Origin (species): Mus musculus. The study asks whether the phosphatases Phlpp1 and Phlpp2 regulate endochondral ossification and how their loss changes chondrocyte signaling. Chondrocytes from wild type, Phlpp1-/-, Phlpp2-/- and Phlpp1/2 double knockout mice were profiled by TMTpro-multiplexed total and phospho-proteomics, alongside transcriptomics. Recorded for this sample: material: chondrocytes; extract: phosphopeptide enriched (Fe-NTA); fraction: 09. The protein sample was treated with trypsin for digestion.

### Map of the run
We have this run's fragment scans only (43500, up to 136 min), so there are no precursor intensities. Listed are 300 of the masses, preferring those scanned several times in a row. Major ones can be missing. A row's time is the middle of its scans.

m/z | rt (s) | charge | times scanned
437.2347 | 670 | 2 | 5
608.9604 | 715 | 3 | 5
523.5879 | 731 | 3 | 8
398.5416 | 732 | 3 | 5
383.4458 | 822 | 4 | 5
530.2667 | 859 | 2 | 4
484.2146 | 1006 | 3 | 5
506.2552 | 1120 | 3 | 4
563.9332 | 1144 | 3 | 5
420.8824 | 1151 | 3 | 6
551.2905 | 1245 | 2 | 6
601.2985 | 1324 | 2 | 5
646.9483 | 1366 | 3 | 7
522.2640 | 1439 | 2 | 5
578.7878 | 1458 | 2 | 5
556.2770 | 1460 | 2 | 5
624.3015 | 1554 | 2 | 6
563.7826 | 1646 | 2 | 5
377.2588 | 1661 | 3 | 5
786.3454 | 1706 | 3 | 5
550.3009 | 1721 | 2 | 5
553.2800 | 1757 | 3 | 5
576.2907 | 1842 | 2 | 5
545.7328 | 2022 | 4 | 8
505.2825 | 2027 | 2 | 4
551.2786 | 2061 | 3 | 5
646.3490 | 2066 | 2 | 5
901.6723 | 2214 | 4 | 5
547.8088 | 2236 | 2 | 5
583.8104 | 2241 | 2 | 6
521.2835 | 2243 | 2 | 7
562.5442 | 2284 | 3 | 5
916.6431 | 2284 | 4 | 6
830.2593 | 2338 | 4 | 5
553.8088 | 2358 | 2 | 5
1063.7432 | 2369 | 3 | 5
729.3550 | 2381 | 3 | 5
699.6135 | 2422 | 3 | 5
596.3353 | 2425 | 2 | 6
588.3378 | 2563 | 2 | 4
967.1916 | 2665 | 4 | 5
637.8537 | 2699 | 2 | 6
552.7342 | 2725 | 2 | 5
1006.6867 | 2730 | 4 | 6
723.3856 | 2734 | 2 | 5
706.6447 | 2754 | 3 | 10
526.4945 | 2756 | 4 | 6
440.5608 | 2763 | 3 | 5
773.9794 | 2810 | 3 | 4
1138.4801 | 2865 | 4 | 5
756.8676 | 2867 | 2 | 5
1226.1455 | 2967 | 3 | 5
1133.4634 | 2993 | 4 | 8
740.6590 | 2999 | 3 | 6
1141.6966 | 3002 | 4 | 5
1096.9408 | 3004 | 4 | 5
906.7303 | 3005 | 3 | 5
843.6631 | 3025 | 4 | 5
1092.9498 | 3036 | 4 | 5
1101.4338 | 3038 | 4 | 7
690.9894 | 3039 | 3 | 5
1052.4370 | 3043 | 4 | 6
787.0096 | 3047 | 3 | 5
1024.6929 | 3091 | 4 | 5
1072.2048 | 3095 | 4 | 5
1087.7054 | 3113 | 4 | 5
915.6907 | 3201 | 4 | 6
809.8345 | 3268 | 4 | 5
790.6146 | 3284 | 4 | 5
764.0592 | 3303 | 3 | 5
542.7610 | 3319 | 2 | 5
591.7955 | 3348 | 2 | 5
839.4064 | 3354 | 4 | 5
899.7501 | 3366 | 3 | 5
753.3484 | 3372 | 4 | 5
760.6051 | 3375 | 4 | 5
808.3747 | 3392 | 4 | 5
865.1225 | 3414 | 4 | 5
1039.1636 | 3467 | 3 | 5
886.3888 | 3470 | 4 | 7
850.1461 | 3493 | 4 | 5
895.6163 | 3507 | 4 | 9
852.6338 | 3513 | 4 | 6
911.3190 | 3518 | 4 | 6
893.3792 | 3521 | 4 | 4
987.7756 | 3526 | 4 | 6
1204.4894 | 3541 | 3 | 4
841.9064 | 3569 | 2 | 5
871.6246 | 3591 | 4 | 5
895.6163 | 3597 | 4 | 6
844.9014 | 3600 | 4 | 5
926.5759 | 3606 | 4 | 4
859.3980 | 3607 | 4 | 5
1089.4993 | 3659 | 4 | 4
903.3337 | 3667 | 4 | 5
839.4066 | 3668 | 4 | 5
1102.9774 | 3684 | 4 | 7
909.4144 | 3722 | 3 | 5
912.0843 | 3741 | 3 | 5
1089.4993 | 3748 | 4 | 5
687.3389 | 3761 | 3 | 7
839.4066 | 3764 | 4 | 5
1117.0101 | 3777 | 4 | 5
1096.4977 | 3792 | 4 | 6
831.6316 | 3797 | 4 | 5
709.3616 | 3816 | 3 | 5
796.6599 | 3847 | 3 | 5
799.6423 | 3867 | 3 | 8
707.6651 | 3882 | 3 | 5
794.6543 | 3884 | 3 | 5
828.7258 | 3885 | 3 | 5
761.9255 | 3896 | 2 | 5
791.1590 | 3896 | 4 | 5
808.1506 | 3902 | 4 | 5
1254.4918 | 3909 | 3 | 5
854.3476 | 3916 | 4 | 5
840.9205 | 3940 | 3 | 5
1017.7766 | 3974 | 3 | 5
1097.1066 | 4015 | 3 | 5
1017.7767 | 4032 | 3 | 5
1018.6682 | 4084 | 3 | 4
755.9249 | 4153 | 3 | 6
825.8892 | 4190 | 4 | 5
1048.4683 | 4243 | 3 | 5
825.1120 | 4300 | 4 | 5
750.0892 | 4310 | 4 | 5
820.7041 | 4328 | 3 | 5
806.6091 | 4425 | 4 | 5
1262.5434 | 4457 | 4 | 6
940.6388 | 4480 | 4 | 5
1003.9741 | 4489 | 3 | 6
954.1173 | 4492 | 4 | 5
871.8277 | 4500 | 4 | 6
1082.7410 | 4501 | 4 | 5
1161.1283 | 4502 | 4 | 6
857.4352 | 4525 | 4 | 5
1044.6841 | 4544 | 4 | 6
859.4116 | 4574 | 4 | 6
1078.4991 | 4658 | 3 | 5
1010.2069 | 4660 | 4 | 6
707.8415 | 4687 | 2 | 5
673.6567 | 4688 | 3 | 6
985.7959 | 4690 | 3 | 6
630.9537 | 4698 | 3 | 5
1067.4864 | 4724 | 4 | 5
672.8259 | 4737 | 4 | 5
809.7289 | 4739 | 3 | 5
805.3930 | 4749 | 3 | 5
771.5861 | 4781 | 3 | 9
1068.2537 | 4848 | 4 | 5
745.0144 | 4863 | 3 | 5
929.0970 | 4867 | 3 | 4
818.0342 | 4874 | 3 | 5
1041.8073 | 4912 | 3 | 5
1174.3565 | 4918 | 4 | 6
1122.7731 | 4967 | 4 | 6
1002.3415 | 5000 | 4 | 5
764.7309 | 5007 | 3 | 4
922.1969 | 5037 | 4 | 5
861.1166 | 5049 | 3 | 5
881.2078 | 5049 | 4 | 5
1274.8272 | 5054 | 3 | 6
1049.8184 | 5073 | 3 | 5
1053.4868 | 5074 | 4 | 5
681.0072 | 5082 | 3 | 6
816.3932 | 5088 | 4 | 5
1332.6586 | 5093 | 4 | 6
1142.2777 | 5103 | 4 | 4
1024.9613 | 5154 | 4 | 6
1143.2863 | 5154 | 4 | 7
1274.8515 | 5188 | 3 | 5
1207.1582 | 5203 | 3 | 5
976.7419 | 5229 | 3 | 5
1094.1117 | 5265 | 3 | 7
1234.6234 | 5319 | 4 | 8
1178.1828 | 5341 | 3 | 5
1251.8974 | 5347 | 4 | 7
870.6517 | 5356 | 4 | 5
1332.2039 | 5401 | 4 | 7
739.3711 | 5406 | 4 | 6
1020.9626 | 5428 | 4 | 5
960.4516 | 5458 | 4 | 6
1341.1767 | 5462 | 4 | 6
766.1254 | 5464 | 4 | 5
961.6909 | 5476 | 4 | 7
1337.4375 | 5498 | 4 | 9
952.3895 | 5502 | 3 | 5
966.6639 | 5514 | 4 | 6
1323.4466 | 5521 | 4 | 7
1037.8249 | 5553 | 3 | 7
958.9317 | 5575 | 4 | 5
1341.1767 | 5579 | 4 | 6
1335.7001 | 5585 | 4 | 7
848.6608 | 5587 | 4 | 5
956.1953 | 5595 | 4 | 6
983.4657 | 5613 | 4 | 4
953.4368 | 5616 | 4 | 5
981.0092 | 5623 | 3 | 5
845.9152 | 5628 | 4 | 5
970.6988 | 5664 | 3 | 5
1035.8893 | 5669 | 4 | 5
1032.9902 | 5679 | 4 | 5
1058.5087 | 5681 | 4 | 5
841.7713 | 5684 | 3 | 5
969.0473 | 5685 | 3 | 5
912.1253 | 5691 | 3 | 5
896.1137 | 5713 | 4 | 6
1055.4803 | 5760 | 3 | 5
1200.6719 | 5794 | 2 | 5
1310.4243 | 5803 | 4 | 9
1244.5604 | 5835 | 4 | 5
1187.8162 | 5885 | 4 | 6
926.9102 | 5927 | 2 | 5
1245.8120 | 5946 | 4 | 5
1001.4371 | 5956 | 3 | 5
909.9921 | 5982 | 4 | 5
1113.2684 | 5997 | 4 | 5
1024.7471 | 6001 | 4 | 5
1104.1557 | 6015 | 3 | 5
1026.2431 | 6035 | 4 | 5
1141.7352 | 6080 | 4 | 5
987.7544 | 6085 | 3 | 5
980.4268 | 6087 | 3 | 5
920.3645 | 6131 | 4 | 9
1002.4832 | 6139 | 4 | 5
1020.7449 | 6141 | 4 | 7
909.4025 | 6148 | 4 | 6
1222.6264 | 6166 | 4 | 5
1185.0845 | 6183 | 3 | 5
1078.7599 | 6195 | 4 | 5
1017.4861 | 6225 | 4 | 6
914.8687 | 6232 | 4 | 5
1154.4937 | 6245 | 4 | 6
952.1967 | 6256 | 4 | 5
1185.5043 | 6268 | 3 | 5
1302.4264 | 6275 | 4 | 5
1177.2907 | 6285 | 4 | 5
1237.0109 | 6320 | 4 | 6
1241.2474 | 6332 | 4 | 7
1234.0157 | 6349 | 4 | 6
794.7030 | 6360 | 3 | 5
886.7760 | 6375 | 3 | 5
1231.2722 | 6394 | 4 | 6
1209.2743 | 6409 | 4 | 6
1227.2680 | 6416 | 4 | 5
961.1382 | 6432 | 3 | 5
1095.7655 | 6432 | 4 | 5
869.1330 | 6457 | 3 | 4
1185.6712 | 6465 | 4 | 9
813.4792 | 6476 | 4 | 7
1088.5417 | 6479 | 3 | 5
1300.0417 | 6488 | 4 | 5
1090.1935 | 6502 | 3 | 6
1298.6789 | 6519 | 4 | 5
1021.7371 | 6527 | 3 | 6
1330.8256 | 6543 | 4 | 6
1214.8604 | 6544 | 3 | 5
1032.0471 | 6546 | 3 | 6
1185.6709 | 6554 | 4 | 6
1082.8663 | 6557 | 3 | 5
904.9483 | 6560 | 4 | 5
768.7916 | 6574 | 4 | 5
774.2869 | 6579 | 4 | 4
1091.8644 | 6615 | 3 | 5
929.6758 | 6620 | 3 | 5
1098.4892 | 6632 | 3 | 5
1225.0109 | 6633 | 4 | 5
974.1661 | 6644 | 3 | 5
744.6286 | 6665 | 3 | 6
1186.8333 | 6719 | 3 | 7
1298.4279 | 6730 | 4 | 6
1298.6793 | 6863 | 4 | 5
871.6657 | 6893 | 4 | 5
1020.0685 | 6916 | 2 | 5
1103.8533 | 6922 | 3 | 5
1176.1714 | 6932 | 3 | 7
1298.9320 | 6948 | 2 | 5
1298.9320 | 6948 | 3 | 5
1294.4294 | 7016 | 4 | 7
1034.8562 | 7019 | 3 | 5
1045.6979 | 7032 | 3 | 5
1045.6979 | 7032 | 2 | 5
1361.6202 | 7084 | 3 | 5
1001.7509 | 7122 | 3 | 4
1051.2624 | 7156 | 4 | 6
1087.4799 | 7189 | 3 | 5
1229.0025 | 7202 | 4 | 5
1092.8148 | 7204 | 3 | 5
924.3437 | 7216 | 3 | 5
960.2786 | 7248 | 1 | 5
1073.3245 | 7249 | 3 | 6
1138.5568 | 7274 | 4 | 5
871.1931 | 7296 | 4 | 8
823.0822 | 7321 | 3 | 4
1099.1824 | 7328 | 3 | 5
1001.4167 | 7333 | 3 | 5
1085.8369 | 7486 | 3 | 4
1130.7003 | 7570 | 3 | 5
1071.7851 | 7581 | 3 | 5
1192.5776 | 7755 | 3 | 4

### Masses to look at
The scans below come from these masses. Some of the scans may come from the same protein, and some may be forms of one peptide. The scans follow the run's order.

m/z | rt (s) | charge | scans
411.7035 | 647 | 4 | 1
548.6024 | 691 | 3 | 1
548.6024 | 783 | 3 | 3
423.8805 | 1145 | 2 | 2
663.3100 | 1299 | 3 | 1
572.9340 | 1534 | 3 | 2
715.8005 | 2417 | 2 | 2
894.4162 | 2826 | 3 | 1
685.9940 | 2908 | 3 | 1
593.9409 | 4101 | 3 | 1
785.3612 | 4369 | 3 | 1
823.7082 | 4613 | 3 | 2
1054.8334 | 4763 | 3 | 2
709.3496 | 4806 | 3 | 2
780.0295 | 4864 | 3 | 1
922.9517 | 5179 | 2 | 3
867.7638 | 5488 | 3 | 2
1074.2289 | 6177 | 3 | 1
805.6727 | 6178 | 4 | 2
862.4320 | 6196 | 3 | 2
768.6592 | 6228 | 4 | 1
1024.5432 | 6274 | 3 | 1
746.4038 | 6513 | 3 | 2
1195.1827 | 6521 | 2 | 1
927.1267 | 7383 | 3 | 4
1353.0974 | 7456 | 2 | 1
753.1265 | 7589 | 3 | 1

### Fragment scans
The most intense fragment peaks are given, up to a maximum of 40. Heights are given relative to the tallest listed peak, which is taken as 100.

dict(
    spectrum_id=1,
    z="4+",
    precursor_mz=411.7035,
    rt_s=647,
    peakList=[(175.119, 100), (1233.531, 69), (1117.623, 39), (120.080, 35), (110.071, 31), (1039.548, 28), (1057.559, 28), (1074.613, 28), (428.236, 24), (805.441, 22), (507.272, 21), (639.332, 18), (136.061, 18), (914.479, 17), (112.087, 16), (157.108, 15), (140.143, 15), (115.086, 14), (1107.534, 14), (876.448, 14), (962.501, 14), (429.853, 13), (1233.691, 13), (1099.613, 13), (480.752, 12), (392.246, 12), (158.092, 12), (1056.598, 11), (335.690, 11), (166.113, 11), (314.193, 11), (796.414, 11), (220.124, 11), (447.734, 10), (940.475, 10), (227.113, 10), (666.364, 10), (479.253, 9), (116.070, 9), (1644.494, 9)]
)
Annotation: 175.119 -> y1; 1039.548 -> y10-H3PO4; 428.236 -> y4-NH3; 507.272 -> b2; 112.087 -> R-NH3 immonium; 157.108 -> y1-H2O; 876.448 -> b6-H3PO4; 392.246 -> b1; 158.092 -> y1-NH3; 335.690 -> y6++; 166.113 -> y2++; 314.193 -> y2-NH3; 796.414 -> y8-H3PO4
Best candidate: [TMTpro]-SDSRGS[Phospho]PQGGRR (strong) / [TMTpro]-SDS[Phospho]RGSPQGGRR (very weak)
The peaks do not settle the modification site.

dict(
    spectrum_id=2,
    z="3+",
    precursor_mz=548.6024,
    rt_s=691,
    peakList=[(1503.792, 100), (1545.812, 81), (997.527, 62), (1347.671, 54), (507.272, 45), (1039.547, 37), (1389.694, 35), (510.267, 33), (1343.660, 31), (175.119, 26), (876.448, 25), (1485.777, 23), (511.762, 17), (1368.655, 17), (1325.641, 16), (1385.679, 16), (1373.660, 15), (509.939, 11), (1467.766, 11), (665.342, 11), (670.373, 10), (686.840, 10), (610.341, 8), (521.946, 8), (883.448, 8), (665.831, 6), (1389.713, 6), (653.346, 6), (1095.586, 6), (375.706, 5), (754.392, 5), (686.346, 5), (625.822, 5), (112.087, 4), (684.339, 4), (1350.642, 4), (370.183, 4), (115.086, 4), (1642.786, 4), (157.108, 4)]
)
Annotation: 507.272 -> b2; 1039.547 -> y10-H3PO4; 175.119 -> y1; 876.448 -> b6-H3PO4; 670.373 -> y6; 653.346 -> y6-NH3; 375.706 -> b4++; 686.346 -> b11-H3PO4++; 112.087 -> R-NH3 immonium; 157.108 -> y1-H2O
Best candidate: [TMTpro]-SDSRGS[Phospho]PQGGRR (strong)

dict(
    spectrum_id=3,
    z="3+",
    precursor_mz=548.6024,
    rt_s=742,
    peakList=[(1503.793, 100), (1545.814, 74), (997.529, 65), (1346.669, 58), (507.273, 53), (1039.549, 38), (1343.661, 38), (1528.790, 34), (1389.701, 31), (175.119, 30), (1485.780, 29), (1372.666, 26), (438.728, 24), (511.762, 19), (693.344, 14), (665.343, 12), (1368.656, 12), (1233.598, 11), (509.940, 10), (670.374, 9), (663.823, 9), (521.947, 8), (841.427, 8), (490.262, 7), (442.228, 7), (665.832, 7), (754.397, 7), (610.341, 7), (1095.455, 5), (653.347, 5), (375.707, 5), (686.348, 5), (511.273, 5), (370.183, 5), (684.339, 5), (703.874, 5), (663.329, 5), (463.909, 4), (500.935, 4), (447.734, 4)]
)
The same precursor as scan 2. Recurring here: that scan's b2, b4++, y1 and y6.
Annotation: 507.273 -> b2; 1039.549 -> y10-H3PO4; 175.119 -> y1; 438.728 -> b6-H3PO4++; 670.374 -> y6; 653.347 -> y6-NH3; 375.707 -> b4++; 686.348 -> b11-H3PO4++
Best candidate: [TMTpro]-SDSRGS[Phospho]PQGGRR (strong)

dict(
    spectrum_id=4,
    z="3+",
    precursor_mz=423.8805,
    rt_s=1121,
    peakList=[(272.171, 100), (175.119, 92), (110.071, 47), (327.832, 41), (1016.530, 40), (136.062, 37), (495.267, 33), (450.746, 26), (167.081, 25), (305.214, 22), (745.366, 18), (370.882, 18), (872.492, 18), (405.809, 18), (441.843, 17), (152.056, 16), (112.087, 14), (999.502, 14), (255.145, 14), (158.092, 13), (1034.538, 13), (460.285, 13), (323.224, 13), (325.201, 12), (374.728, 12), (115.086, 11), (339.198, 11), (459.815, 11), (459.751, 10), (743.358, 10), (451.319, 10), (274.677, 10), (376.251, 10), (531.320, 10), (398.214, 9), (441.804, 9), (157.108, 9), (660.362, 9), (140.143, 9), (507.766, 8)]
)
Annotation: 272.171 -> y2; 175.119 -> y1; 495.267 -> y5-H3PO4; 450.746 -> b6-H3PO4++; 305.214 -> whole tag; 112.087 -> R-NH3 immonium; 255.145 -> y2-NH3; 158.092 -> y1-NH3; 339.198 -> b3++; 274.677 -> b2++; 531.320 -> b2-NH3; 398.214 -> y4-H3PO4; 157.108 -> y1-H2O; 660.362 -> b3-NH3
Best candidate: [TMTpro]-SREPGS[Phospho]PR (very strong)

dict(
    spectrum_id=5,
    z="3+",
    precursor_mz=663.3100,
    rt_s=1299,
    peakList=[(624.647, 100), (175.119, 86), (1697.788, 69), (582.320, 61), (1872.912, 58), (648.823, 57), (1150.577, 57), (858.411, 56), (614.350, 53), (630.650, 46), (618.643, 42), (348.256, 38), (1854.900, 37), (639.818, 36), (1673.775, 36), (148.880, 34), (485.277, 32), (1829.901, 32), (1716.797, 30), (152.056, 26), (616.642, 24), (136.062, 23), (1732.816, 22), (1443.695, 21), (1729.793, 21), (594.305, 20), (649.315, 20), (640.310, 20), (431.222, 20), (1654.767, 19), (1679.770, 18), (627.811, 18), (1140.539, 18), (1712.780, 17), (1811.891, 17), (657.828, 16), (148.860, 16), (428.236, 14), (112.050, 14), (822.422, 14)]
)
Annotation: 175.119 -> y1; 648.823 -> y11-H2O++; 858.411 -> b13-H3PO4++; 630.650 -> parent-H3PO4+++; 649.315 -> y11-NH3++; 431.222 -> b5-H3PO4++; 657.828 -> y11++; 428.236 -> y3-H2O
Best candidate: [TMTpro]-S[Phospho]SDERPVSGQDRDR (very weak) / [TMTpro]-SS[Phospho]DERPVSGQDRDR (very weak) / [TMTpro]-SSDERPVS[Phospho]GQDRDR (very weak)
The peaks do not settle the modification site.

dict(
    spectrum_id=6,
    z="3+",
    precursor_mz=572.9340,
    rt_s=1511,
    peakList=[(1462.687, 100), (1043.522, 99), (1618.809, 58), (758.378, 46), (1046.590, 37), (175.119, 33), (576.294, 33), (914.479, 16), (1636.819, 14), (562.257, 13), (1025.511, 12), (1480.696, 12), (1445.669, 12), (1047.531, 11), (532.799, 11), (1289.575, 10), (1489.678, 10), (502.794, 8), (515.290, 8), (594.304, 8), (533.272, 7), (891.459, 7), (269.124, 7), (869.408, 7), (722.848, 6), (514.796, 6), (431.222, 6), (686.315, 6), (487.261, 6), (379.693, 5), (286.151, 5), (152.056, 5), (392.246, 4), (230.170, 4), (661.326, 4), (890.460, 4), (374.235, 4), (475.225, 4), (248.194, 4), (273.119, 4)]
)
Annotation: 1043.522 -> y9; 758.378 -> y7; 175.119 -> y1; 576.294 -> b3-H3PO4; 914.479 -> y8; 562.257 -> y5; 1025.511 -> y9-H2O; 722.848 -> b11-H3PO4++; 431.222 -> b5-H3PO4++; 379.693 -> y7++; 286.151 -> ER internal; 392.246 -> b1; 661.326 -> y6; 475.225 -> y4; 273.119 -> y2-NH3
Best candidate: [TMTpro]-SS[Phospho]DERPVSGQDR (strong) / [TMTpro]-S[Phospho]SDERPVSGQDR (very weak)
The peaks do not settle the modification site.

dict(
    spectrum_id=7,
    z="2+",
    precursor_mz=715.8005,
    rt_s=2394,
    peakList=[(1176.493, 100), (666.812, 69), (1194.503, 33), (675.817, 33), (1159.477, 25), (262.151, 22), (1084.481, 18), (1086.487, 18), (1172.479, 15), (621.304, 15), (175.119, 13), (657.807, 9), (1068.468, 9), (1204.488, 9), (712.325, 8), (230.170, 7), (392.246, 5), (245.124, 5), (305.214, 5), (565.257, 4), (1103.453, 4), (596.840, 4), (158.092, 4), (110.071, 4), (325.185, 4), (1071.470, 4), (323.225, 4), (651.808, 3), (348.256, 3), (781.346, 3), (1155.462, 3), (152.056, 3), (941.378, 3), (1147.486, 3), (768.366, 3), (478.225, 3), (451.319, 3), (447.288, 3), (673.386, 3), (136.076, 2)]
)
Annotation: 666.812 -> parent-H3PO4++; 262.151 -> y2; 621.304 -> b3-H3PO4; 175.119 -> y1; 712.325 -> y6; 392.246 -> b1; 245.124 -> y2-NH3; 305.214 -> whole tag; 565.257 -> y5; 158.092 -> y1-NH3; 1071.470 -> b7-H3PO4; 781.346 -> y7-H3PO4; 941.378 -> y8-H3PO4; 768.366 -> b4-H3PO4; 478.225 -> y4
Best candidate: [TMTpro]-SC[Carbamidomethyl]S[Phospho]FSSESR (very strong)

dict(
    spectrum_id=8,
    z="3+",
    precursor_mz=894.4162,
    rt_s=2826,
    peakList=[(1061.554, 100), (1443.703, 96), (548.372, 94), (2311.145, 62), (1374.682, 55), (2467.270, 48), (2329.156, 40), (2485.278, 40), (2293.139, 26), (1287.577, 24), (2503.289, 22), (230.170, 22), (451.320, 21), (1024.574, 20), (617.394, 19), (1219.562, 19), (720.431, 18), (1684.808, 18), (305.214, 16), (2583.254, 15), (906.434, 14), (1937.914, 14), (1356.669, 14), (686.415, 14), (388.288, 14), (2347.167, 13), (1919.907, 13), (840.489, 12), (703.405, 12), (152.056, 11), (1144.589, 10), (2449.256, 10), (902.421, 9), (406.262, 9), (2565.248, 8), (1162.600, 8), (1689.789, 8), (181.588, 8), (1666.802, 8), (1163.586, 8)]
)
Annotation: 1061.554 -> b7; 1443.703 -> b11-H3PO4; 548.372 -> y2; 1374.682 -> b10; 451.320 -> y1; 617.394 -> y3-H3PO4; 720.431 -> b4; 1684.808 -> b14-H3PO4; 305.214 -> whole tag; 1356.669 -> b10-H2O; 703.405 -> b4-NH3; 1144.589 -> b8-H2O; 406.262 -> b1; 1162.600 -> b8
Best candidate: [TMTpro]-TASRPEDTPDS[Phospho]PSGPSS[Phospho]PK[TMTpro] (moderate) / [TMTpro]-TASRPEDTPDSPS[Phospho]GPSS[Phospho]PK[TMTpro] (very weak) / [TMTpro]-TASRPEDTPDSPSGPS[Phospho]S[Phospho]PK[TMTpro] (very weak)
The peaks do not settle the modification site.

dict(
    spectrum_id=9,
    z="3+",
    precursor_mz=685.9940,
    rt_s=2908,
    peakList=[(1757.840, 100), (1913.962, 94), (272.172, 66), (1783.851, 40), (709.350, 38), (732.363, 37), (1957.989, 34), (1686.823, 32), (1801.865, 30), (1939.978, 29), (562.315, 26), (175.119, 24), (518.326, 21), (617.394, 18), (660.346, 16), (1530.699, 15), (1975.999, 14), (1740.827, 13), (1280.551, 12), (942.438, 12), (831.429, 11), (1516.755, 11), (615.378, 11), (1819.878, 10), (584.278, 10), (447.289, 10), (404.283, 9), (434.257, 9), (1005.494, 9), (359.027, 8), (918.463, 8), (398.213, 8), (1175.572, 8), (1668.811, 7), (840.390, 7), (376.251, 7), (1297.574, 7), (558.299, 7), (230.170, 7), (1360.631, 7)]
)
Annotation: 272.172 -> y2; 1686.823 -> b13-H3PO4; 175.119 -> y1; 518.326 -> b2; 617.394 -> b3; 1516.755 -> b11; 404.283 -> b1
Best candidate: [TMTpro]-VNVPEESRN[Deamidated]GETS[Phospho]PR (weak)

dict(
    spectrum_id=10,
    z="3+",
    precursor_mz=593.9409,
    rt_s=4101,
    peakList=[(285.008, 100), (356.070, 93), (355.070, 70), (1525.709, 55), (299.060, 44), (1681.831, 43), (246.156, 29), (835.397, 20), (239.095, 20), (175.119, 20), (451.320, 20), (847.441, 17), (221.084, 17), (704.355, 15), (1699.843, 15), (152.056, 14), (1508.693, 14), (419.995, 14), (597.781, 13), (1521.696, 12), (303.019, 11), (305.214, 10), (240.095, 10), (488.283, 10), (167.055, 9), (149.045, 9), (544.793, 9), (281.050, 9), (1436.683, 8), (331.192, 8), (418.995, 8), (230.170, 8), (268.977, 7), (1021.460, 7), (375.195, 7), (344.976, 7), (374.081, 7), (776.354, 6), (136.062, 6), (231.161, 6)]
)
Annotation: 246.156 -> y2; 835.397 -> y7; 175.119 -> y1; 847.441 -> b5-H3PO4; 704.355 -> y6; 597.781 -> b8-H3PO4++; 305.214 -> whole tag; 488.283 -> y4; 1436.683 -> b10-H3PO4; 331.192 -> b3-H3PO4++; 1021.460 -> y9; 375.195 -> y3; 231.161 -> b1++
Best candidate: [TMTpro]-RMS[Phospho]ADMSEIEAR (very strong)

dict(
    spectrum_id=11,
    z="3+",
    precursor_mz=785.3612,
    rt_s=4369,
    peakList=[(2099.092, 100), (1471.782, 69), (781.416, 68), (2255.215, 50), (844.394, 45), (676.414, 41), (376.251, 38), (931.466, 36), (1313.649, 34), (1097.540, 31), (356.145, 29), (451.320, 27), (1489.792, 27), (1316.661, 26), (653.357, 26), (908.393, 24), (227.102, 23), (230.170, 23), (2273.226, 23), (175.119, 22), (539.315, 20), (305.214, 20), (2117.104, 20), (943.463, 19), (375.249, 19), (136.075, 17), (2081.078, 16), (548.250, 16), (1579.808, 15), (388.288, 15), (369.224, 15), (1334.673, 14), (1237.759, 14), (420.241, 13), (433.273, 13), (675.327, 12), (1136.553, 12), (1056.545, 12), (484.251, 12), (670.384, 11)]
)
Annotation: 781.416 -> b4; 376.251 -> b1; 356.145 -> PEE internal; 653.357 -> b3; 908.393 -> y14++; 175.119 -> y1; 539.315 -> b2; 305.214 -> whole tag; 136.075 -> Y immonium; 548.250 -> y4; 1136.553 -> b7; 484.251 -> y4-CH4SO
Best candidate: [TMTpro]-AYNQPEELVY[Phospho]SQPEM[Oxidation]R (weak) / [TMTpro]-AYNQPEELVYS[Phospho]QPEM[Oxidation]R (weak)
The peaks do not settle the modification site.

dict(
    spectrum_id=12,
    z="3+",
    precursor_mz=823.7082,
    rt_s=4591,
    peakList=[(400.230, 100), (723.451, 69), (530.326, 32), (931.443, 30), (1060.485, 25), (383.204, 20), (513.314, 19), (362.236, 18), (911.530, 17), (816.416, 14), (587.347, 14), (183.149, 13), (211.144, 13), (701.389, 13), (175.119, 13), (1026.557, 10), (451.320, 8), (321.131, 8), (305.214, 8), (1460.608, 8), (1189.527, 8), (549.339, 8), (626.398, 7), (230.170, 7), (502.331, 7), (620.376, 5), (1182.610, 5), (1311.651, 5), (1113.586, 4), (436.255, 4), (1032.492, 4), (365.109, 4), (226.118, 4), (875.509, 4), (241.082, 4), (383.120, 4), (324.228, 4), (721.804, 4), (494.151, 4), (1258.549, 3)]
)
Annotation: 400.230 -> y4; 723.451 -> y7; 530.326 -> b3; 931.443 -> b7; 1060.485 -> b8; 383.204 -> y4-NH3; 513.314 -> y5; 362.236 -> b1; 911.530 -> y9; 816.416 -> b6; 587.347 -> b4; 183.149 -> PL-CO internal; 211.144 -> PL internal; 701.389 -> b5; 175.119 -> y1; 1026.557 -> y10; 305.214 -> whole tag; 1460.608 -> b12-H3PO4; 1189.527 -> b9; 549.339 -> PLLPGA internal; 626.398 -> y6; 502.331 -> a3; 1182.610 -> y12-H3PO4; 1311.651 -> y13-H3PO4; 1113.586 -> y11; 1032.492 -> a8; 226.118 -> PAG internal; 324.228 -> PLL internal; 1258.549 -> b10-H3PO4
Best candidate: [TMTpro]-GPAGNDDEES[Phospho]SDSTPLLPGAR (strong) / [TMTpro]-GPAGNDDEESS[Phospho]DSTPLLPGAR (very weak)
The peaks do not settle the modification site.

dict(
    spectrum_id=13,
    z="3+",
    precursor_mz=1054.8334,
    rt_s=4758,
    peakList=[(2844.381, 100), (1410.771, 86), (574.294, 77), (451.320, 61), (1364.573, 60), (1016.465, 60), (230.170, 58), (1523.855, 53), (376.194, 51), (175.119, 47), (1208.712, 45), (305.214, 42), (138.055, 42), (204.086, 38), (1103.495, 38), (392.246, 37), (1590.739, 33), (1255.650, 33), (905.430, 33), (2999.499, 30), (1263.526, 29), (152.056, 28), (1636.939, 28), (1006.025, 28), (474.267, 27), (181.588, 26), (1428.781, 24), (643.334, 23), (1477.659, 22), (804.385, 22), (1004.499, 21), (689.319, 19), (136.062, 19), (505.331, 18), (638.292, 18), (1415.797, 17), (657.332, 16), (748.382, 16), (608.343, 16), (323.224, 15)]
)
Annotation: 1410.771 -> b8-H2O; 574.294 -> y6-CH4SO; 1016.465 -> y10-CH4SO; 1523.855 -> b9-H2O; 175.119 -> y1; 1208.712 -> b6-H2O; 305.214 -> whole tag; 392.246 -> b1; 1636.939 -> b10-H2O; 1428.781 -> b8; 689.319 -> y7-CH4SO; 505.331 -> b2; 638.292 -> y6
Best candidate: [TMTpro]-SLSK[TMTpro]SDSDLLTC[Carbamidomethyl]S[Phospho]PTEDATM[Oxidation]GSR (very weak) / [TMTpro]-SLSK[TMTpro]S[Phospho]DSDLLTC[Carbamidomethyl]SPTEDATM[Oxidation]GSR (very weak) / [TMTpro]-SLS[Phospho]K[TMTpro]SDSDLLTC[Carbamidomethyl]SPTEDATM[Oxidation]GSR (very weak) / [TMTpro]-SLSK[TMTpro]SDSDLLTC[Carbamidomethyl]SPT[Phospho]EDATM[Oxidation]GSR (very weak)
The peaks do not settle the modification site.

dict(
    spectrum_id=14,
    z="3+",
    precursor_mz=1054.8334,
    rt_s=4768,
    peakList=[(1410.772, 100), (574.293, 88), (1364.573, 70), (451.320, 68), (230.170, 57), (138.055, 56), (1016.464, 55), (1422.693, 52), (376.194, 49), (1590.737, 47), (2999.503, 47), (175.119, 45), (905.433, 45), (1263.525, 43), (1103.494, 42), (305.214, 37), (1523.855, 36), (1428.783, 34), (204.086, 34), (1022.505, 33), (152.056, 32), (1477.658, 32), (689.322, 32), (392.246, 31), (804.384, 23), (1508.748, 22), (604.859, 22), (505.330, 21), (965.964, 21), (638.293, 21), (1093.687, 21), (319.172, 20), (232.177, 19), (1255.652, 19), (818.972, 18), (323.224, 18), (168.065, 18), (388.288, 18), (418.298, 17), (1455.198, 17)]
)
Annotation: 1410.772 -> b8-H3PO4; 574.293 -> y6-CH4SO; 1364.573 -> y13-CH4SO; 1016.464 -> y10-CH4SO; 1590.737 -> y15-CH4SO; 175.119 -> y1; 1263.525 -> y12-CH4SO; 1103.494 -> y11-CH4SO; 305.214 -> whole tag; 1523.855 -> b9-H3PO4; 1477.658 -> y14-CH4SO; 689.322 -> y7-CH4SO; 392.246 -> b1; 1508.748 -> b8; 604.859 -> b6-H3PO4++; 505.330 -> b2; 638.293 -> y6; 1093.687 -> b5-H3PO4; 319.172 -> y3; 818.972 -> b10-H3PO4++
Best candidate: [TMTpro]-SLSK[TMTpro]S[Phospho]DSDLLTC[Carbamidomethyl]SPTEDATM[Oxidation]GSR (weak) / [TMTpro]-SLS[Phospho]K[TMTpro]SDSDLLTC[Carbamidomethyl]SPTEDATM[Oxidation]GSR (very weak)
The peaks do not settle the modification site.

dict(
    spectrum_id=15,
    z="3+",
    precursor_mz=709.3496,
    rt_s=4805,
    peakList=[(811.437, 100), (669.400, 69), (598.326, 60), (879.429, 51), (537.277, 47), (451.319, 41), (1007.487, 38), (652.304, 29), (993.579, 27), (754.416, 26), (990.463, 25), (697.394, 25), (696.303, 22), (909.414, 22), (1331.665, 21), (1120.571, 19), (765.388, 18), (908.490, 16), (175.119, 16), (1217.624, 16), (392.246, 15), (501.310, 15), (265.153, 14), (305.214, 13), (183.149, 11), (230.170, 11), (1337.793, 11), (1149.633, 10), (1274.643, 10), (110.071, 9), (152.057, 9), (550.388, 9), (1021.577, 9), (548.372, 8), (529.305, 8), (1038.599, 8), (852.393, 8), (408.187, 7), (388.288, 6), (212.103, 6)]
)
Annotation: 811.437 -> b6-H3PO4; 598.326 -> b3-H3PO4; 879.429 -> y7; 537.277 -> y4; 1007.487 -> y8; 652.304 -> y5; 754.416 -> b5-H3PO4; 990.463 -> y8-NH3; 697.394 -> b4-H3PO4; 696.303 -> b3; 909.414 -> b6; 1331.665 -> y12; 1120.571 -> y9; 765.388 -> y6; 908.490 -> b7-H3PO4; 175.119 -> y1; 1217.624 -> y10; 392.246 -> b1; 501.310 -> a2; 265.153 -> b2++; 305.214 -> whole tag; 1149.633 -> b9-H3PO4; 1274.643 -> y11; 110.071 -> H immonium; 1021.577 -> b8-H3PO4; 529.305 -> b2; 852.393 -> b5; 212.103 -> GGP internal
Best candidate: [TMTpro]-SHS[Phospho]VGGPLQNIDFSQR (very strong)

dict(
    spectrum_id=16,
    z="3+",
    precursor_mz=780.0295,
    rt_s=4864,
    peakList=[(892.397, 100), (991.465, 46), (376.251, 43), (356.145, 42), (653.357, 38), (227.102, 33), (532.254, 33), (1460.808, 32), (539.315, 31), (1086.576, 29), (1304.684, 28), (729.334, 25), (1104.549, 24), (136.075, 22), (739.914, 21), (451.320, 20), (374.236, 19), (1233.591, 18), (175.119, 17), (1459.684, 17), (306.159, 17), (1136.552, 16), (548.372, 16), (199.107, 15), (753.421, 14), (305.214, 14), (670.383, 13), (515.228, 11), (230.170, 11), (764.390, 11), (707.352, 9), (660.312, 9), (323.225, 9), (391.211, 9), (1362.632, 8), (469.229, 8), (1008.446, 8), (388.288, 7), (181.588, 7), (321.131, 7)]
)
Annotation: 892.397 -> y7-H3PO4; 991.465 -> y8-H3PO4; 376.251 -> b1; 356.145 -> PEE internal; 653.357 -> b3; 227.102 -> PE internal; 532.254 -> y4; 539.315 -> b2; 729.334 -> y6-H3PO4; 1104.549 -> y9-H3PO4; 136.075 -> Y immonium; 1233.591 -> y10-H3PO4; 175.119 -> y1; 1459.684 -> y12-H3PO4; 306.159 -> y2; 1136.552 -> b7; 199.107 -> PE-CO internal; 305.214 -> whole tag; 515.228 -> y4-NH3; 764.390 -> b4-NH3; 660.312 -> y5; 1362.632 -> y11-H3PO4; 469.229 -> PEEL internal
Best candidate: [TMTpro]-AYNQPEELVYS[Phospho]QPEMR (very strong)

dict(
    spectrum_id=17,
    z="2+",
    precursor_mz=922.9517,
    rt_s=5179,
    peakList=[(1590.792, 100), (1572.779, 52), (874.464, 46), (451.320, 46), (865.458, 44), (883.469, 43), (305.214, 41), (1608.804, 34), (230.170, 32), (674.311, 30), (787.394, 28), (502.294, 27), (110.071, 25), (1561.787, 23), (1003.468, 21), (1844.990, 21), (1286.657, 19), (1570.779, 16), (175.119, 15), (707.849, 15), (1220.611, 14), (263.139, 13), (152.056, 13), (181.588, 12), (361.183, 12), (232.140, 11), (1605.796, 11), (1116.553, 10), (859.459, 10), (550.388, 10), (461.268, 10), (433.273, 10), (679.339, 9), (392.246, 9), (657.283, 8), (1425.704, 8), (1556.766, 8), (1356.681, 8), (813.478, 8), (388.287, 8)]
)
Annotation: 305.214 -> whole tag; 674.311 -> y6; 787.394 -> y7; 1003.468 -> y9; 1286.657 -> y12; 175.119 -> y1; 361.183 -> y3; 232.140 -> y2; 1116.553 -> y10; 461.268 -> b2-H3PO4; 392.246 -> b1; 657.283 -> y6-NH3
Best candidate: [TMTpro]-SS[Phospho]GLISELPSEEGR (strong)

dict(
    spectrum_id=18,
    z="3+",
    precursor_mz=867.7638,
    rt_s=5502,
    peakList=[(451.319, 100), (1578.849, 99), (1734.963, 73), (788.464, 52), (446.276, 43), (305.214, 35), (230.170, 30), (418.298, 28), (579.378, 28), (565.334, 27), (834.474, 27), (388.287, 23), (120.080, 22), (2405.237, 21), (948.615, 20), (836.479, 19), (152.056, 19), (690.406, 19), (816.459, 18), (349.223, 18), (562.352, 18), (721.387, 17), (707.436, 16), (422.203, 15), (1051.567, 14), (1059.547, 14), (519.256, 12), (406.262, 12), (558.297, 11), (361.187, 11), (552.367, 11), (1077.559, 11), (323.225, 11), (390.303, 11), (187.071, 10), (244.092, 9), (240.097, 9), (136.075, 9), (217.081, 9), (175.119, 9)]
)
Annotation: 451.319 -> y1; 305.214 -> whole tag; 418.298 -> b1; 579.378 -> y2; 565.334 -> b2; 834.474 -> b5-H3PO4; 120.080 -> F immonium; 836.479 -> y4; 690.406 -> y3-NH3; 562.352 -> y2-NH3; 721.387 -> b4-H3PO4; 707.436 -> y3; 1051.567 -> y6; 1077.559 -> b8-H3PO4; 390.303 -> a1; 244.092 -> GEG internal
Best candidate: [TMTpro]-IM[Oxidation]SS[Phospho]IGEGIDFSQEQQK[TMTpro] (weak) / [TMTpro]-IM[Oxidation]S[Phospho]SIGEGIDFSQEQQK[TMTpro] (weak)
The peaks do not settle the modification site.

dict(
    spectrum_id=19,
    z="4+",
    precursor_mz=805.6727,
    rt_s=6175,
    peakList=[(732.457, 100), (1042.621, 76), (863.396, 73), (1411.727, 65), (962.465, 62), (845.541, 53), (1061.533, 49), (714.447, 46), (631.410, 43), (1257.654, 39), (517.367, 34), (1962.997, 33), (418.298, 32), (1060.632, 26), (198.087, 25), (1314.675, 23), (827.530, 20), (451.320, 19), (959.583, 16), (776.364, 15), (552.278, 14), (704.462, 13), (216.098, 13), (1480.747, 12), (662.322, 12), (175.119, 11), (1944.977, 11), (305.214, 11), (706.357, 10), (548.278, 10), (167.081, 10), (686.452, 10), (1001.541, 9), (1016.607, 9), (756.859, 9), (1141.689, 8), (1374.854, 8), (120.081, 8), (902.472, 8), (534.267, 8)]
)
Annotation: 732.457 -> b4; 1042.621 -> b7-H2O; 863.396 -> y8; 1411.727 -> y14; 962.465 -> y9; 845.541 -> b5; 1061.533 -> y10; 714.447 -> b4-H2O; 631.410 -> b3; 1257.654 -> y12; 517.367 -> b2; 418.298 -> b1; 1060.632 -> b7; 198.087 -> NT-H2O internal; 1314.675 -> y13; 827.530 -> b5-H2O; 959.583 -> b6; 776.364 -> y7; 704.462 -> a4; 216.098 -> NT internal; 1480.747 -> y15-H3PO4; 662.322 -> y6; 175.119 -> y1; 305.214 -> whole tag; 548.278 -> y5; 1141.689 -> b8-H2O
Best candidate: [TMTpro]-LVNTLNTVPSLGQS[Phospho]PGPVVVSNNSSAQR (strong) / [TMTpro]-LVNTLNTVPS[Phospho]LGQSPGPVVVSNNSSAQR (very weak)
The peaks do not settle the modification site.

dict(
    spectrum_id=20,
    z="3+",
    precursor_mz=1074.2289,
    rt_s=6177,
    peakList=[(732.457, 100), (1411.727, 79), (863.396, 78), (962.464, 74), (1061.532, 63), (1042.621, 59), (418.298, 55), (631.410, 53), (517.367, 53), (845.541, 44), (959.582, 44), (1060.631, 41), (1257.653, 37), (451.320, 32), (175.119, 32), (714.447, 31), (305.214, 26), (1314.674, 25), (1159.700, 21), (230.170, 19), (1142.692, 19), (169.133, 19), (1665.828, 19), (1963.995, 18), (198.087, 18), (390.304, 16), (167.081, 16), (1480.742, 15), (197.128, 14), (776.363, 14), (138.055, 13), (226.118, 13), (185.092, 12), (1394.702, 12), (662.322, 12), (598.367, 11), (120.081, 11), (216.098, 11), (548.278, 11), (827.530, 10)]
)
Annotation: 732.457 -> b4; 1411.727 -> y14; 863.396 -> y8; 962.464 -> y9; 1061.532 -> y10; 1042.621 -> b7-H2O; 418.298 -> b1; 631.410 -> b3; 517.367 -> b2; 845.541 -> b5; 959.582 -> b6; 1060.631 -> b7; 1257.653 -> y12; 175.119 -> y1; 714.447 -> b4-H2O; 305.214 -> whole tag; 1314.674 -> y13; 1159.700 -> b8; 169.133 -> VP-CO internal; 1665.828 -> y17-H3PO4; 198.087 -> NT-H2O internal; 390.304 -> a1; 167.081 -> PS-H2O internal; 1480.742 -> y15-H3PO4; 197.128 -> VP internal; 776.363 -> y7; 185.092 -> PS internal; 1394.702 -> y14-NH3; 662.322 -> y6; 216.098 -> NT internal; 548.278 -> y5; 827.530 -> b5-H2O
Best candidate: [TMTpro]-LVNTLNTVPSLGQS[Phospho]PGPVVVSNNSSAQR picked at isotope +1 (strong)

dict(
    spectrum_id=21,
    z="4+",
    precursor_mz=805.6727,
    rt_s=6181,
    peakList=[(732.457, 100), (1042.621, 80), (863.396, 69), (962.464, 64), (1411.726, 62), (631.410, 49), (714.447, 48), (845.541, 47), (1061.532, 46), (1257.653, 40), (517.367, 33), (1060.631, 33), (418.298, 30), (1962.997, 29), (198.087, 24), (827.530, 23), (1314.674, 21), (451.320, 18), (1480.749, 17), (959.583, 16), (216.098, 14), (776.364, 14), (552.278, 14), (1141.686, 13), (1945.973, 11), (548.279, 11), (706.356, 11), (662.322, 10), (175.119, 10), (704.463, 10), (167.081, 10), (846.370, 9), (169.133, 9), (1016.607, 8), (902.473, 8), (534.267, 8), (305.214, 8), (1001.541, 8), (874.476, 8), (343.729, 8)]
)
Same precursor as scan 19 and at about the same time. Shared peaks include scan 19's y6, y7, y8, y9, y10, y12, y13 and y14.
Annotation: 732.457 -> b4; 1042.621 -> b7-H2O; 863.396 -> y8; 962.464 -> y9; 1411.726 -> y14; 631.410 -> b3; 714.447 -> b4-H2O; 845.541 -> b5; 1061.532 -> y10; 1257.653 -> y12; 517.367 -> b2; 1060.631 -> b7; 418.298 -> b1; 198.087 -> NT-H2O internal; 827.530 -> b5-H2O; 1314.674 -> y13; 1480.749 -> y15-H3PO4; 959.583 -> b6; 216.098 -> NT internal; 776.364 -> y7; 1141.686 -> b8-H2O; 548.279 -> y5; 662.322 -> y6; 175.119 -> y1; 704.463 -> a4; 846.370 -> y8-NH3; 305.214 -> whole tag
Best candidate: [TMTpro]-LVNTLNTVPSLGQS[Phospho]PGPVVVSNNSSAQR (strong) / [TMTpro]-LVNTLNTVPS[Phospho]LGQSPGPVVVSNNSSAQR (very weak)
The peaks do not settle the modification site.

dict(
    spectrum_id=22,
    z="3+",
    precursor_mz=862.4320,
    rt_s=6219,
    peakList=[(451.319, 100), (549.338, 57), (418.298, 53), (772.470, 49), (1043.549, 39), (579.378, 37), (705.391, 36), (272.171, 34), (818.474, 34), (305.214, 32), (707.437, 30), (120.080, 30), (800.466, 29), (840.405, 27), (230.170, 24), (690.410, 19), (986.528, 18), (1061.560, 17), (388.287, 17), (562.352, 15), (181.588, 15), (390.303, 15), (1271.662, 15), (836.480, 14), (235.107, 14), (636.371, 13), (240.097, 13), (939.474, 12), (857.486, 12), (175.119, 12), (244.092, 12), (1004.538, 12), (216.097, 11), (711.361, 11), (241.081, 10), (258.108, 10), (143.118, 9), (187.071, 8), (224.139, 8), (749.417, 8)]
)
Annotation: 451.319 -> y1; 549.338 -> b2; 418.298 -> b1; 579.378 -> y2; 705.391 -> b4-H3PO4; 818.474 -> b5-H3PO4; 305.214 -> whole tag; 707.437 -> y3; 120.080 -> F immonium; 690.410 -> y3-NH3; 1061.560 -> b8-H3PO4; 562.352 -> y2-NH3; 390.303 -> a1; 836.480 -> y4; 235.107 -> FS internal; 636.371 -> b3; 240.097 -> QE-H2O internal; 244.092 -> GEG internal; 1004.538 -> b7-H3PO4; 216.097 -> SQ internal; 258.108 -> QE internal; 187.071 -> GE internal
Best candidate: [TMTpro]-IMSS[Phospho]IGEGIDFSQEQQK[TMTpro] (very strong)

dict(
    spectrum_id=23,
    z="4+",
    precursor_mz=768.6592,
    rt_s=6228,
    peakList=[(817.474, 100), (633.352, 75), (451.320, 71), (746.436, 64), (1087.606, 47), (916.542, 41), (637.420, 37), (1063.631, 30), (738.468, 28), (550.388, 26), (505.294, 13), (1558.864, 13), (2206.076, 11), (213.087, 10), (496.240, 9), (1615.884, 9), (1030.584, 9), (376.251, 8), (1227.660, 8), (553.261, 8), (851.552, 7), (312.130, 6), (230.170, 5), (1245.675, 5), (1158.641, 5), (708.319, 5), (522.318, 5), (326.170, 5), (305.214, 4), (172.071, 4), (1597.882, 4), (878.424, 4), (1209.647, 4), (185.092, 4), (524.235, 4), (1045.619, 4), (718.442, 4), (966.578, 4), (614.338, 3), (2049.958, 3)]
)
Annotation: 817.474 -> b5; 633.352 -> b3; 451.320 -> y1; 746.436 -> b4; 1087.606 -> b8; 916.542 -> b6; 637.420 -> y3; 1063.631 -> y7; 738.468 -> y4; 550.388 -> y2; 505.294 -> b2; 1558.864 -> y12-H3PO4; 213.087 -> PD internal; 1615.884 -> y13-H3PO4; 1030.584 -> b7; 376.251 -> b1; 1227.660 -> b10-H2O; 851.552 -> y5; 1245.675 -> b10; 1158.641 -> b9; 326.170 -> PDL internal; 305.214 -> whole tag; 172.071 -> NG internal; 185.092 -> PS internal; 1045.619 -> y7-H2O; 718.442 -> a4; 966.578 -> y6
Best candidate: [TMTpro]-AEQLAVNGASLGPSIS[Phospho]EPDLTSVK[TMTpro] (weak) / [TMTpro]-AEQLAVNGASLGPS[Phospho]ISEPDLTSVK[TMTpro] (weak)
The peaks do not settle the modification site.

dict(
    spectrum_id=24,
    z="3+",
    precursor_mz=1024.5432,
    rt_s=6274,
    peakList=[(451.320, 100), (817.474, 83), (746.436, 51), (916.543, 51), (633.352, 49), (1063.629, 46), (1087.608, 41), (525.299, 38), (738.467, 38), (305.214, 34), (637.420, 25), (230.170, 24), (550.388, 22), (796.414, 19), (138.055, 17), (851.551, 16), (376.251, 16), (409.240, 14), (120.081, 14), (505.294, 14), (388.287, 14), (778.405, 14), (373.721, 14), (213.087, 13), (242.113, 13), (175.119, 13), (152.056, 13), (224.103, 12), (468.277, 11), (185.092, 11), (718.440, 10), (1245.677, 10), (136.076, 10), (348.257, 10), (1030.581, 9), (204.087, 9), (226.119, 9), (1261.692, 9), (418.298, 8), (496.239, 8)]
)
Annotation: 451.320 -> y1; 817.474 -> b5; 746.436 -> b4; 916.543 -> b6; 633.352 -> b3; 1063.629 -> y7; 1087.608 -> b8; 738.467 -> y4; 305.214 -> whole tag; 637.420 -> y3; 550.388 -> y2; 851.551 -> y5; 376.251 -> b1; 505.294 -> b2; 213.087 -> PD internal; 242.113 -> GPS internal; 224.103 -> GPS-H2O internal; 185.092 -> PS internal; 718.440 -> a4; 1245.677 -> b10; 348.257 -> a1; 1030.581 -> b7; 1261.692 -> y9-H3PO4
Best candidate: [TMTpro]-AEQLAVNGASLGPSIS[Phospho]EPDLTSVK[TMTpro] (moderate) / [TMTpro]-AEQLAVNGASLGPS[Phospho]ISEPDLTSVK[TMTpro] (very weak)
The peaks do not settle the modification site.

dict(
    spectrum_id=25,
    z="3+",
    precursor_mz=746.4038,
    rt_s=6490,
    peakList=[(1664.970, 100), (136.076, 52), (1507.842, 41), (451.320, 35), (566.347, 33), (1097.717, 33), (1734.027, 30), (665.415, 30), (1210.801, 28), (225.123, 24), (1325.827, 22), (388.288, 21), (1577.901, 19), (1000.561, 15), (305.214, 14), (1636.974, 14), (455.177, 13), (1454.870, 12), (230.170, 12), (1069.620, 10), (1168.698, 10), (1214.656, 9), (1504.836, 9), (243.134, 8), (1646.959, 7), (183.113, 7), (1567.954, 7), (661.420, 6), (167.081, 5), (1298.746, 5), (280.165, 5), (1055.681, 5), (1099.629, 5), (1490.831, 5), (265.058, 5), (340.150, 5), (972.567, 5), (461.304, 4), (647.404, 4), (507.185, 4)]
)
Annotation: 136.076 -> Y immonium; 451.320 -> y1; 566.347 -> y2; 1097.717 -> y4; 1734.027 -> y10-H3PO4; 665.415 -> y3; 1210.801 -> y5; 225.123 -> b2-H2O; 1325.827 -> y6; 305.214 -> whole tag; 1636.974 -> y9-H3PO4; 1454.870 -> y7; 243.134 -> b2; 1567.954 -> y8; 661.420 -> DLK[TMTpro] internal; 265.058 -> PS[Phospho] internal; 647.404 -> y3-H2O; 507.185 -> PS[Phospho]LE internal
Best candidate: [Acetyl]-SLYPS[Phospho]LEDLK[TMTpro]VDK[TMTpro] (moderate) / [Acetyl]-SLY[Phospho]PSLEDLK[TMTpro]VDK[TMTpro] (very weak)
The peaks do not settle the modification site.

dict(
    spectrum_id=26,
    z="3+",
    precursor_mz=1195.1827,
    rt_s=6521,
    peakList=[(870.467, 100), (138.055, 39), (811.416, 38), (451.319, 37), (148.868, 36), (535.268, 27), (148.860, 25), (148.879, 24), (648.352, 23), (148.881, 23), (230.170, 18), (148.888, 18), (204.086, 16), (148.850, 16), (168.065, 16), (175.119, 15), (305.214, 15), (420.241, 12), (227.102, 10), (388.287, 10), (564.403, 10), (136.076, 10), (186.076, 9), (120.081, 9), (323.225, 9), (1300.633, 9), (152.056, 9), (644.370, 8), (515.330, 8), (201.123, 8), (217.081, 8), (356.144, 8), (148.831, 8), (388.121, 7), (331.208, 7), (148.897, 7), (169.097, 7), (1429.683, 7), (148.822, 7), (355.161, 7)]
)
Annotation: 870.467 -> y8; 811.416 -> b4; 535.268 -> b2; 648.352 -> b3; 175.119 -> y1; 305.214 -> whole tag; 420.241 -> b1; 136.076 -> Y immonium; 1300.633 -> y12; 644.370 -> y6; 515.330 -> y5; 356.144 -> PEE internal; 331.208 -> y3; 1429.683 -> y13
Best candidate: [TMTpro]-DDIYVS[Phospho]DAEDDDDTSLESDLDPEELAGVR picked at isotope +1 (moderate)

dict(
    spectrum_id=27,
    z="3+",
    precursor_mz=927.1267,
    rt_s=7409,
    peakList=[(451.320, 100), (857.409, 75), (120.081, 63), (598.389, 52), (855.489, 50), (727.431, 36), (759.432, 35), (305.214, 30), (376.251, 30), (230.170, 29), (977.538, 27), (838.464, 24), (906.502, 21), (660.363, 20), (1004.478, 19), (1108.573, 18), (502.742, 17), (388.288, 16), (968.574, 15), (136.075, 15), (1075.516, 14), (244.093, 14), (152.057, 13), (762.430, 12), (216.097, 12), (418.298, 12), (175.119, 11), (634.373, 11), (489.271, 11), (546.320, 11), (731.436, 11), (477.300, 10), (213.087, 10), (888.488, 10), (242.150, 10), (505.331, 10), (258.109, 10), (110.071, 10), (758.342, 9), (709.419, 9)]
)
Annotation: 451.320 -> y1; 857.409 -> b5; 120.081 -> F immonium; 598.389 -> y2; 855.489 -> y4; 727.431 -> y3; 759.432 -> b5-H3PO4; 305.214 -> whole tag; 376.251 -> b1; 977.538 -> b7-H3PO4; 838.464 -> y4-NH3; 906.502 -> b6-H3PO4; 660.363 -> b4-H3PO4; 1004.478 -> b6; 1108.573 -> b8-H3PO4; 968.574 -> y5; 1075.516 -> b7; 244.093 -> DQ internal; 216.097 -> QS internal; 546.320 -> b3-H3PO4; 477.300 -> b2; 242.150 -> QI internal; 258.109 -> QE internal; 758.342 -> b4; 709.419 -> y3-H2O
Best candidate: [TMTpro]-ATS[Phospho]NVFAMFDQSQIQEFK[TMTpro] (very strong)

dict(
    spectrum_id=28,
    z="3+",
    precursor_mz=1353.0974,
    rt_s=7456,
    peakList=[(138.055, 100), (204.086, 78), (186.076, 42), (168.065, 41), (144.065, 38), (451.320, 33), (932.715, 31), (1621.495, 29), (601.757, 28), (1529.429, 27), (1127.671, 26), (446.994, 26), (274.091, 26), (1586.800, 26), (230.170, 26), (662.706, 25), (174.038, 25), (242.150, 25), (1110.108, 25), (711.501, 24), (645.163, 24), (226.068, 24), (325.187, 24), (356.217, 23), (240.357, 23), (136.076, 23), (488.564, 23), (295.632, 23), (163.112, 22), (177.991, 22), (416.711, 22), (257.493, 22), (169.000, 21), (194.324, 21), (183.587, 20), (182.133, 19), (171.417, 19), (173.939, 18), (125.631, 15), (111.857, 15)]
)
Annotation: none made
Best candidate: unknown

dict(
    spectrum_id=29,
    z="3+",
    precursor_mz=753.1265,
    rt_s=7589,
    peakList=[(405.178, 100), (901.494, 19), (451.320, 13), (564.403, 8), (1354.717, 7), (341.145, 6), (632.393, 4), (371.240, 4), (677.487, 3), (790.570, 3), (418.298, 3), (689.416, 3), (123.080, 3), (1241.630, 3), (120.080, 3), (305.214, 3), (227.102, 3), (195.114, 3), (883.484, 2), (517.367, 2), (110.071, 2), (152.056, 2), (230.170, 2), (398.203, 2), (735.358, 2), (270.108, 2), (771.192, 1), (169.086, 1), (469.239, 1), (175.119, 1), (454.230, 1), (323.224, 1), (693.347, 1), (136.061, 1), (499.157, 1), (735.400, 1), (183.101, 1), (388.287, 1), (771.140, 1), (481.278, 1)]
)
Annotation: 901.494 -> b6; 451.320 -> y1; 564.403 -> y2; 1354.717 -> b10; 341.145 -> PEN internal; 632.393 -> b3; 677.487 -> y3; 790.570 -> y4; 418.298 -> b1; 689.416 -> b4; 1241.630 -> b9; 305.214 -> whole tag; 883.484 -> b6-H2O; 517.367 -> b2; 270.108 -> DGP internal; 454.230 -> PENI internal
Best candidate: [TMTpro]-IVDGPDPENIILILK[TMTpro] (very strong)

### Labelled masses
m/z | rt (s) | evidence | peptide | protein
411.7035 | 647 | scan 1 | [TMTpro]-SDSRGS[Phospho]PQGGRR (site uncertain) | Carmil1
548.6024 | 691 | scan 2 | [TMTpro]-SDSRGS[Phospho]PQGGRR | Carmil1
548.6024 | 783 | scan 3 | [TMTpro]-SDSRGS[Phospho]PQGGRR | Carmil1
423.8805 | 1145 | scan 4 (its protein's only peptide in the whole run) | [TMTpro]-SREPGS[Phospho]PR | Shox2 (rests on one peptide)
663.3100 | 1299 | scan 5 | [TMTpro]-S[Phospho]SDERPVSGQDRDR (only a guess) | Snip1, if the peptide is right
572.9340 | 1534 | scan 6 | [TMTpro]-SS[Phospho]DERPVSGQDR (site uncertain) | Snip1
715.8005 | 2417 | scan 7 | [TMTpro]-SC[Carbamidomethyl]S[Phospho]FSSESR | Dennd4c
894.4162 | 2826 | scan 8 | [TMTpro]-TASRPEDTPDS[Phospho]PSGPSS[Phospho]PK[TMTpro] (site uncertain) | Carmil1
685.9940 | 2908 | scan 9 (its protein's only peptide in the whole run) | [TMTpro]-VNVPEESRN[Deamidated]GETS[Phospho]PR (only a guess) | Add3, if the peptide is right (rests on one peptide)
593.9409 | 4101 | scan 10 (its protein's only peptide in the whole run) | [TMTpro]-RMS[Phospho]ADMSEIEAR | Map3k7 (rests on one peptide)
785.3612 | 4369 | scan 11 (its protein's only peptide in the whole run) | [TMTpro]-AYNQPEELVY[Phospho]SQPEM[Oxidation]R (site uncertain) | Ptpn14 (rests on one peptide)
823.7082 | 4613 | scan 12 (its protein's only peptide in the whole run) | [TMTpro]-GPAGNDDEES[Phospho]SDSTPLLPGAR (site uncertain) | Slc17a5 (rests on one peptide)
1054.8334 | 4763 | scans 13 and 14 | [TMTpro]-SLSK[TMTpro]S[Phospho]DSDLLTC[Carbamidomethyl]SPTEDATM[Oxidation]GSR (site uncertain) | Anks1a
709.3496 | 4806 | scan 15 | [TMTpro]-SHS[Phospho]VGGPLQNIDFSQR | Dennd4c
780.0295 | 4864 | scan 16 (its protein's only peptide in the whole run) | [TMTpro]-AYNQPEELVYS[Phospho]QPEMR | Ptpn14 (rests on one peptide)
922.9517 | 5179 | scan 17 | [TMTpro]-SS[Phospho]GLISELPSEEGR | Carmil1
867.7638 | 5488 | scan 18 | [TMTpro]-IM[Oxidation]SS[Phospho]IGEGIDFSQEQQK[TMTpro] (site uncertain) | Anks1a
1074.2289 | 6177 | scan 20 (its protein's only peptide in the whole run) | [TMTpro]-LVNTLNTVPSLGQS[Phospho]PGPVVVSNNSSAQR picked at isotope +1 | Pogz (rests on one peptide)
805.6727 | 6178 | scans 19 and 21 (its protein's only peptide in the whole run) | [TMTpro]-LVNTLNTVPSLGQS[Phospho]PGPVVVSNNSSAQR (site uncertain) | Pogz (rests on one peptide)
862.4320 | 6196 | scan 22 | [TMTpro]-IMSS[Phospho]IGEGIDFSQEQQK[TMTpro] | Anks1a
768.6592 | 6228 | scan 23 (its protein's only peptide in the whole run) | [TMTpro]-AEQLAVNGASLGPSIS[Phospho]EPDLTSVK[TMTpro] (site uncertain) | Ptpn14 (rests on one peptide)
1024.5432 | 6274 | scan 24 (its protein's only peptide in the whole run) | [TMTpro]-AEQLAVNGASLGPSIS[Phospho]EPDLTSVK[TMTpro] (site uncertain) | Ptpn14 (rests on one peptide)
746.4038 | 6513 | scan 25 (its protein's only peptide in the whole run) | [Acetyl]-SLYPS[Phospho]LEDLK[TMTpro]VDK[TMTpro] (site uncertain) | Sdcbp (rests on one peptide)
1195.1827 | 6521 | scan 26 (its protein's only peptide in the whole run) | [TMTpro]-DDIYVS[Phospho]DAEDDDDTSLESDLDPEELAGVR picked at isotope +1 (uncertain) | Ftsj3, if the peptide is right (rests on one peptide)
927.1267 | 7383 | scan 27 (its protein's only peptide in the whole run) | [TMTpro]-ATS[Phospho]NVFAMFDQSQIQEFK[TMTpro] | Myl12b (or a close relative) (rests on one peptide)
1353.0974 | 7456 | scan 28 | unknown | -
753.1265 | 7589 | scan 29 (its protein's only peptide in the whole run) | [TMTpro]-IVDGPDPENIILILK[TMTpro] | Dnajc13 (rests on one peptide)

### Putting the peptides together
- Scans 1, 2, 3, 8 and 17: 3 peptides of F-actin-uncapping protein LRRC16A (Carmil1, Q6EDY6). These scans cover residues 971-984, 1148-1159 and 1279-1297 of its 1374 residues.
- Scans 7 and 15: 2 peptides of DENN domain-containing protein 4C (Dennd4c, A6H8H2). These scans cover residues 1041-1049 and 1635-1650 of its 1906 residues.
- Scans 11, 16, 23 and 24: 2 peptides of Tyrosine-protein phosphatase non-receptor type 14 (Ptpn14, Q62130). These scans cover residues 476-491 and 796-819 of its 1189 residues.
- Scans 14, 18 and 22: 2 peptides of Ankyrin repeat and SAM domain-containing protein 1A (Anks1a, P59672). These scans cover residues 638-660 and 690-706 of its 1150 residues. Scan 13 may belong here too.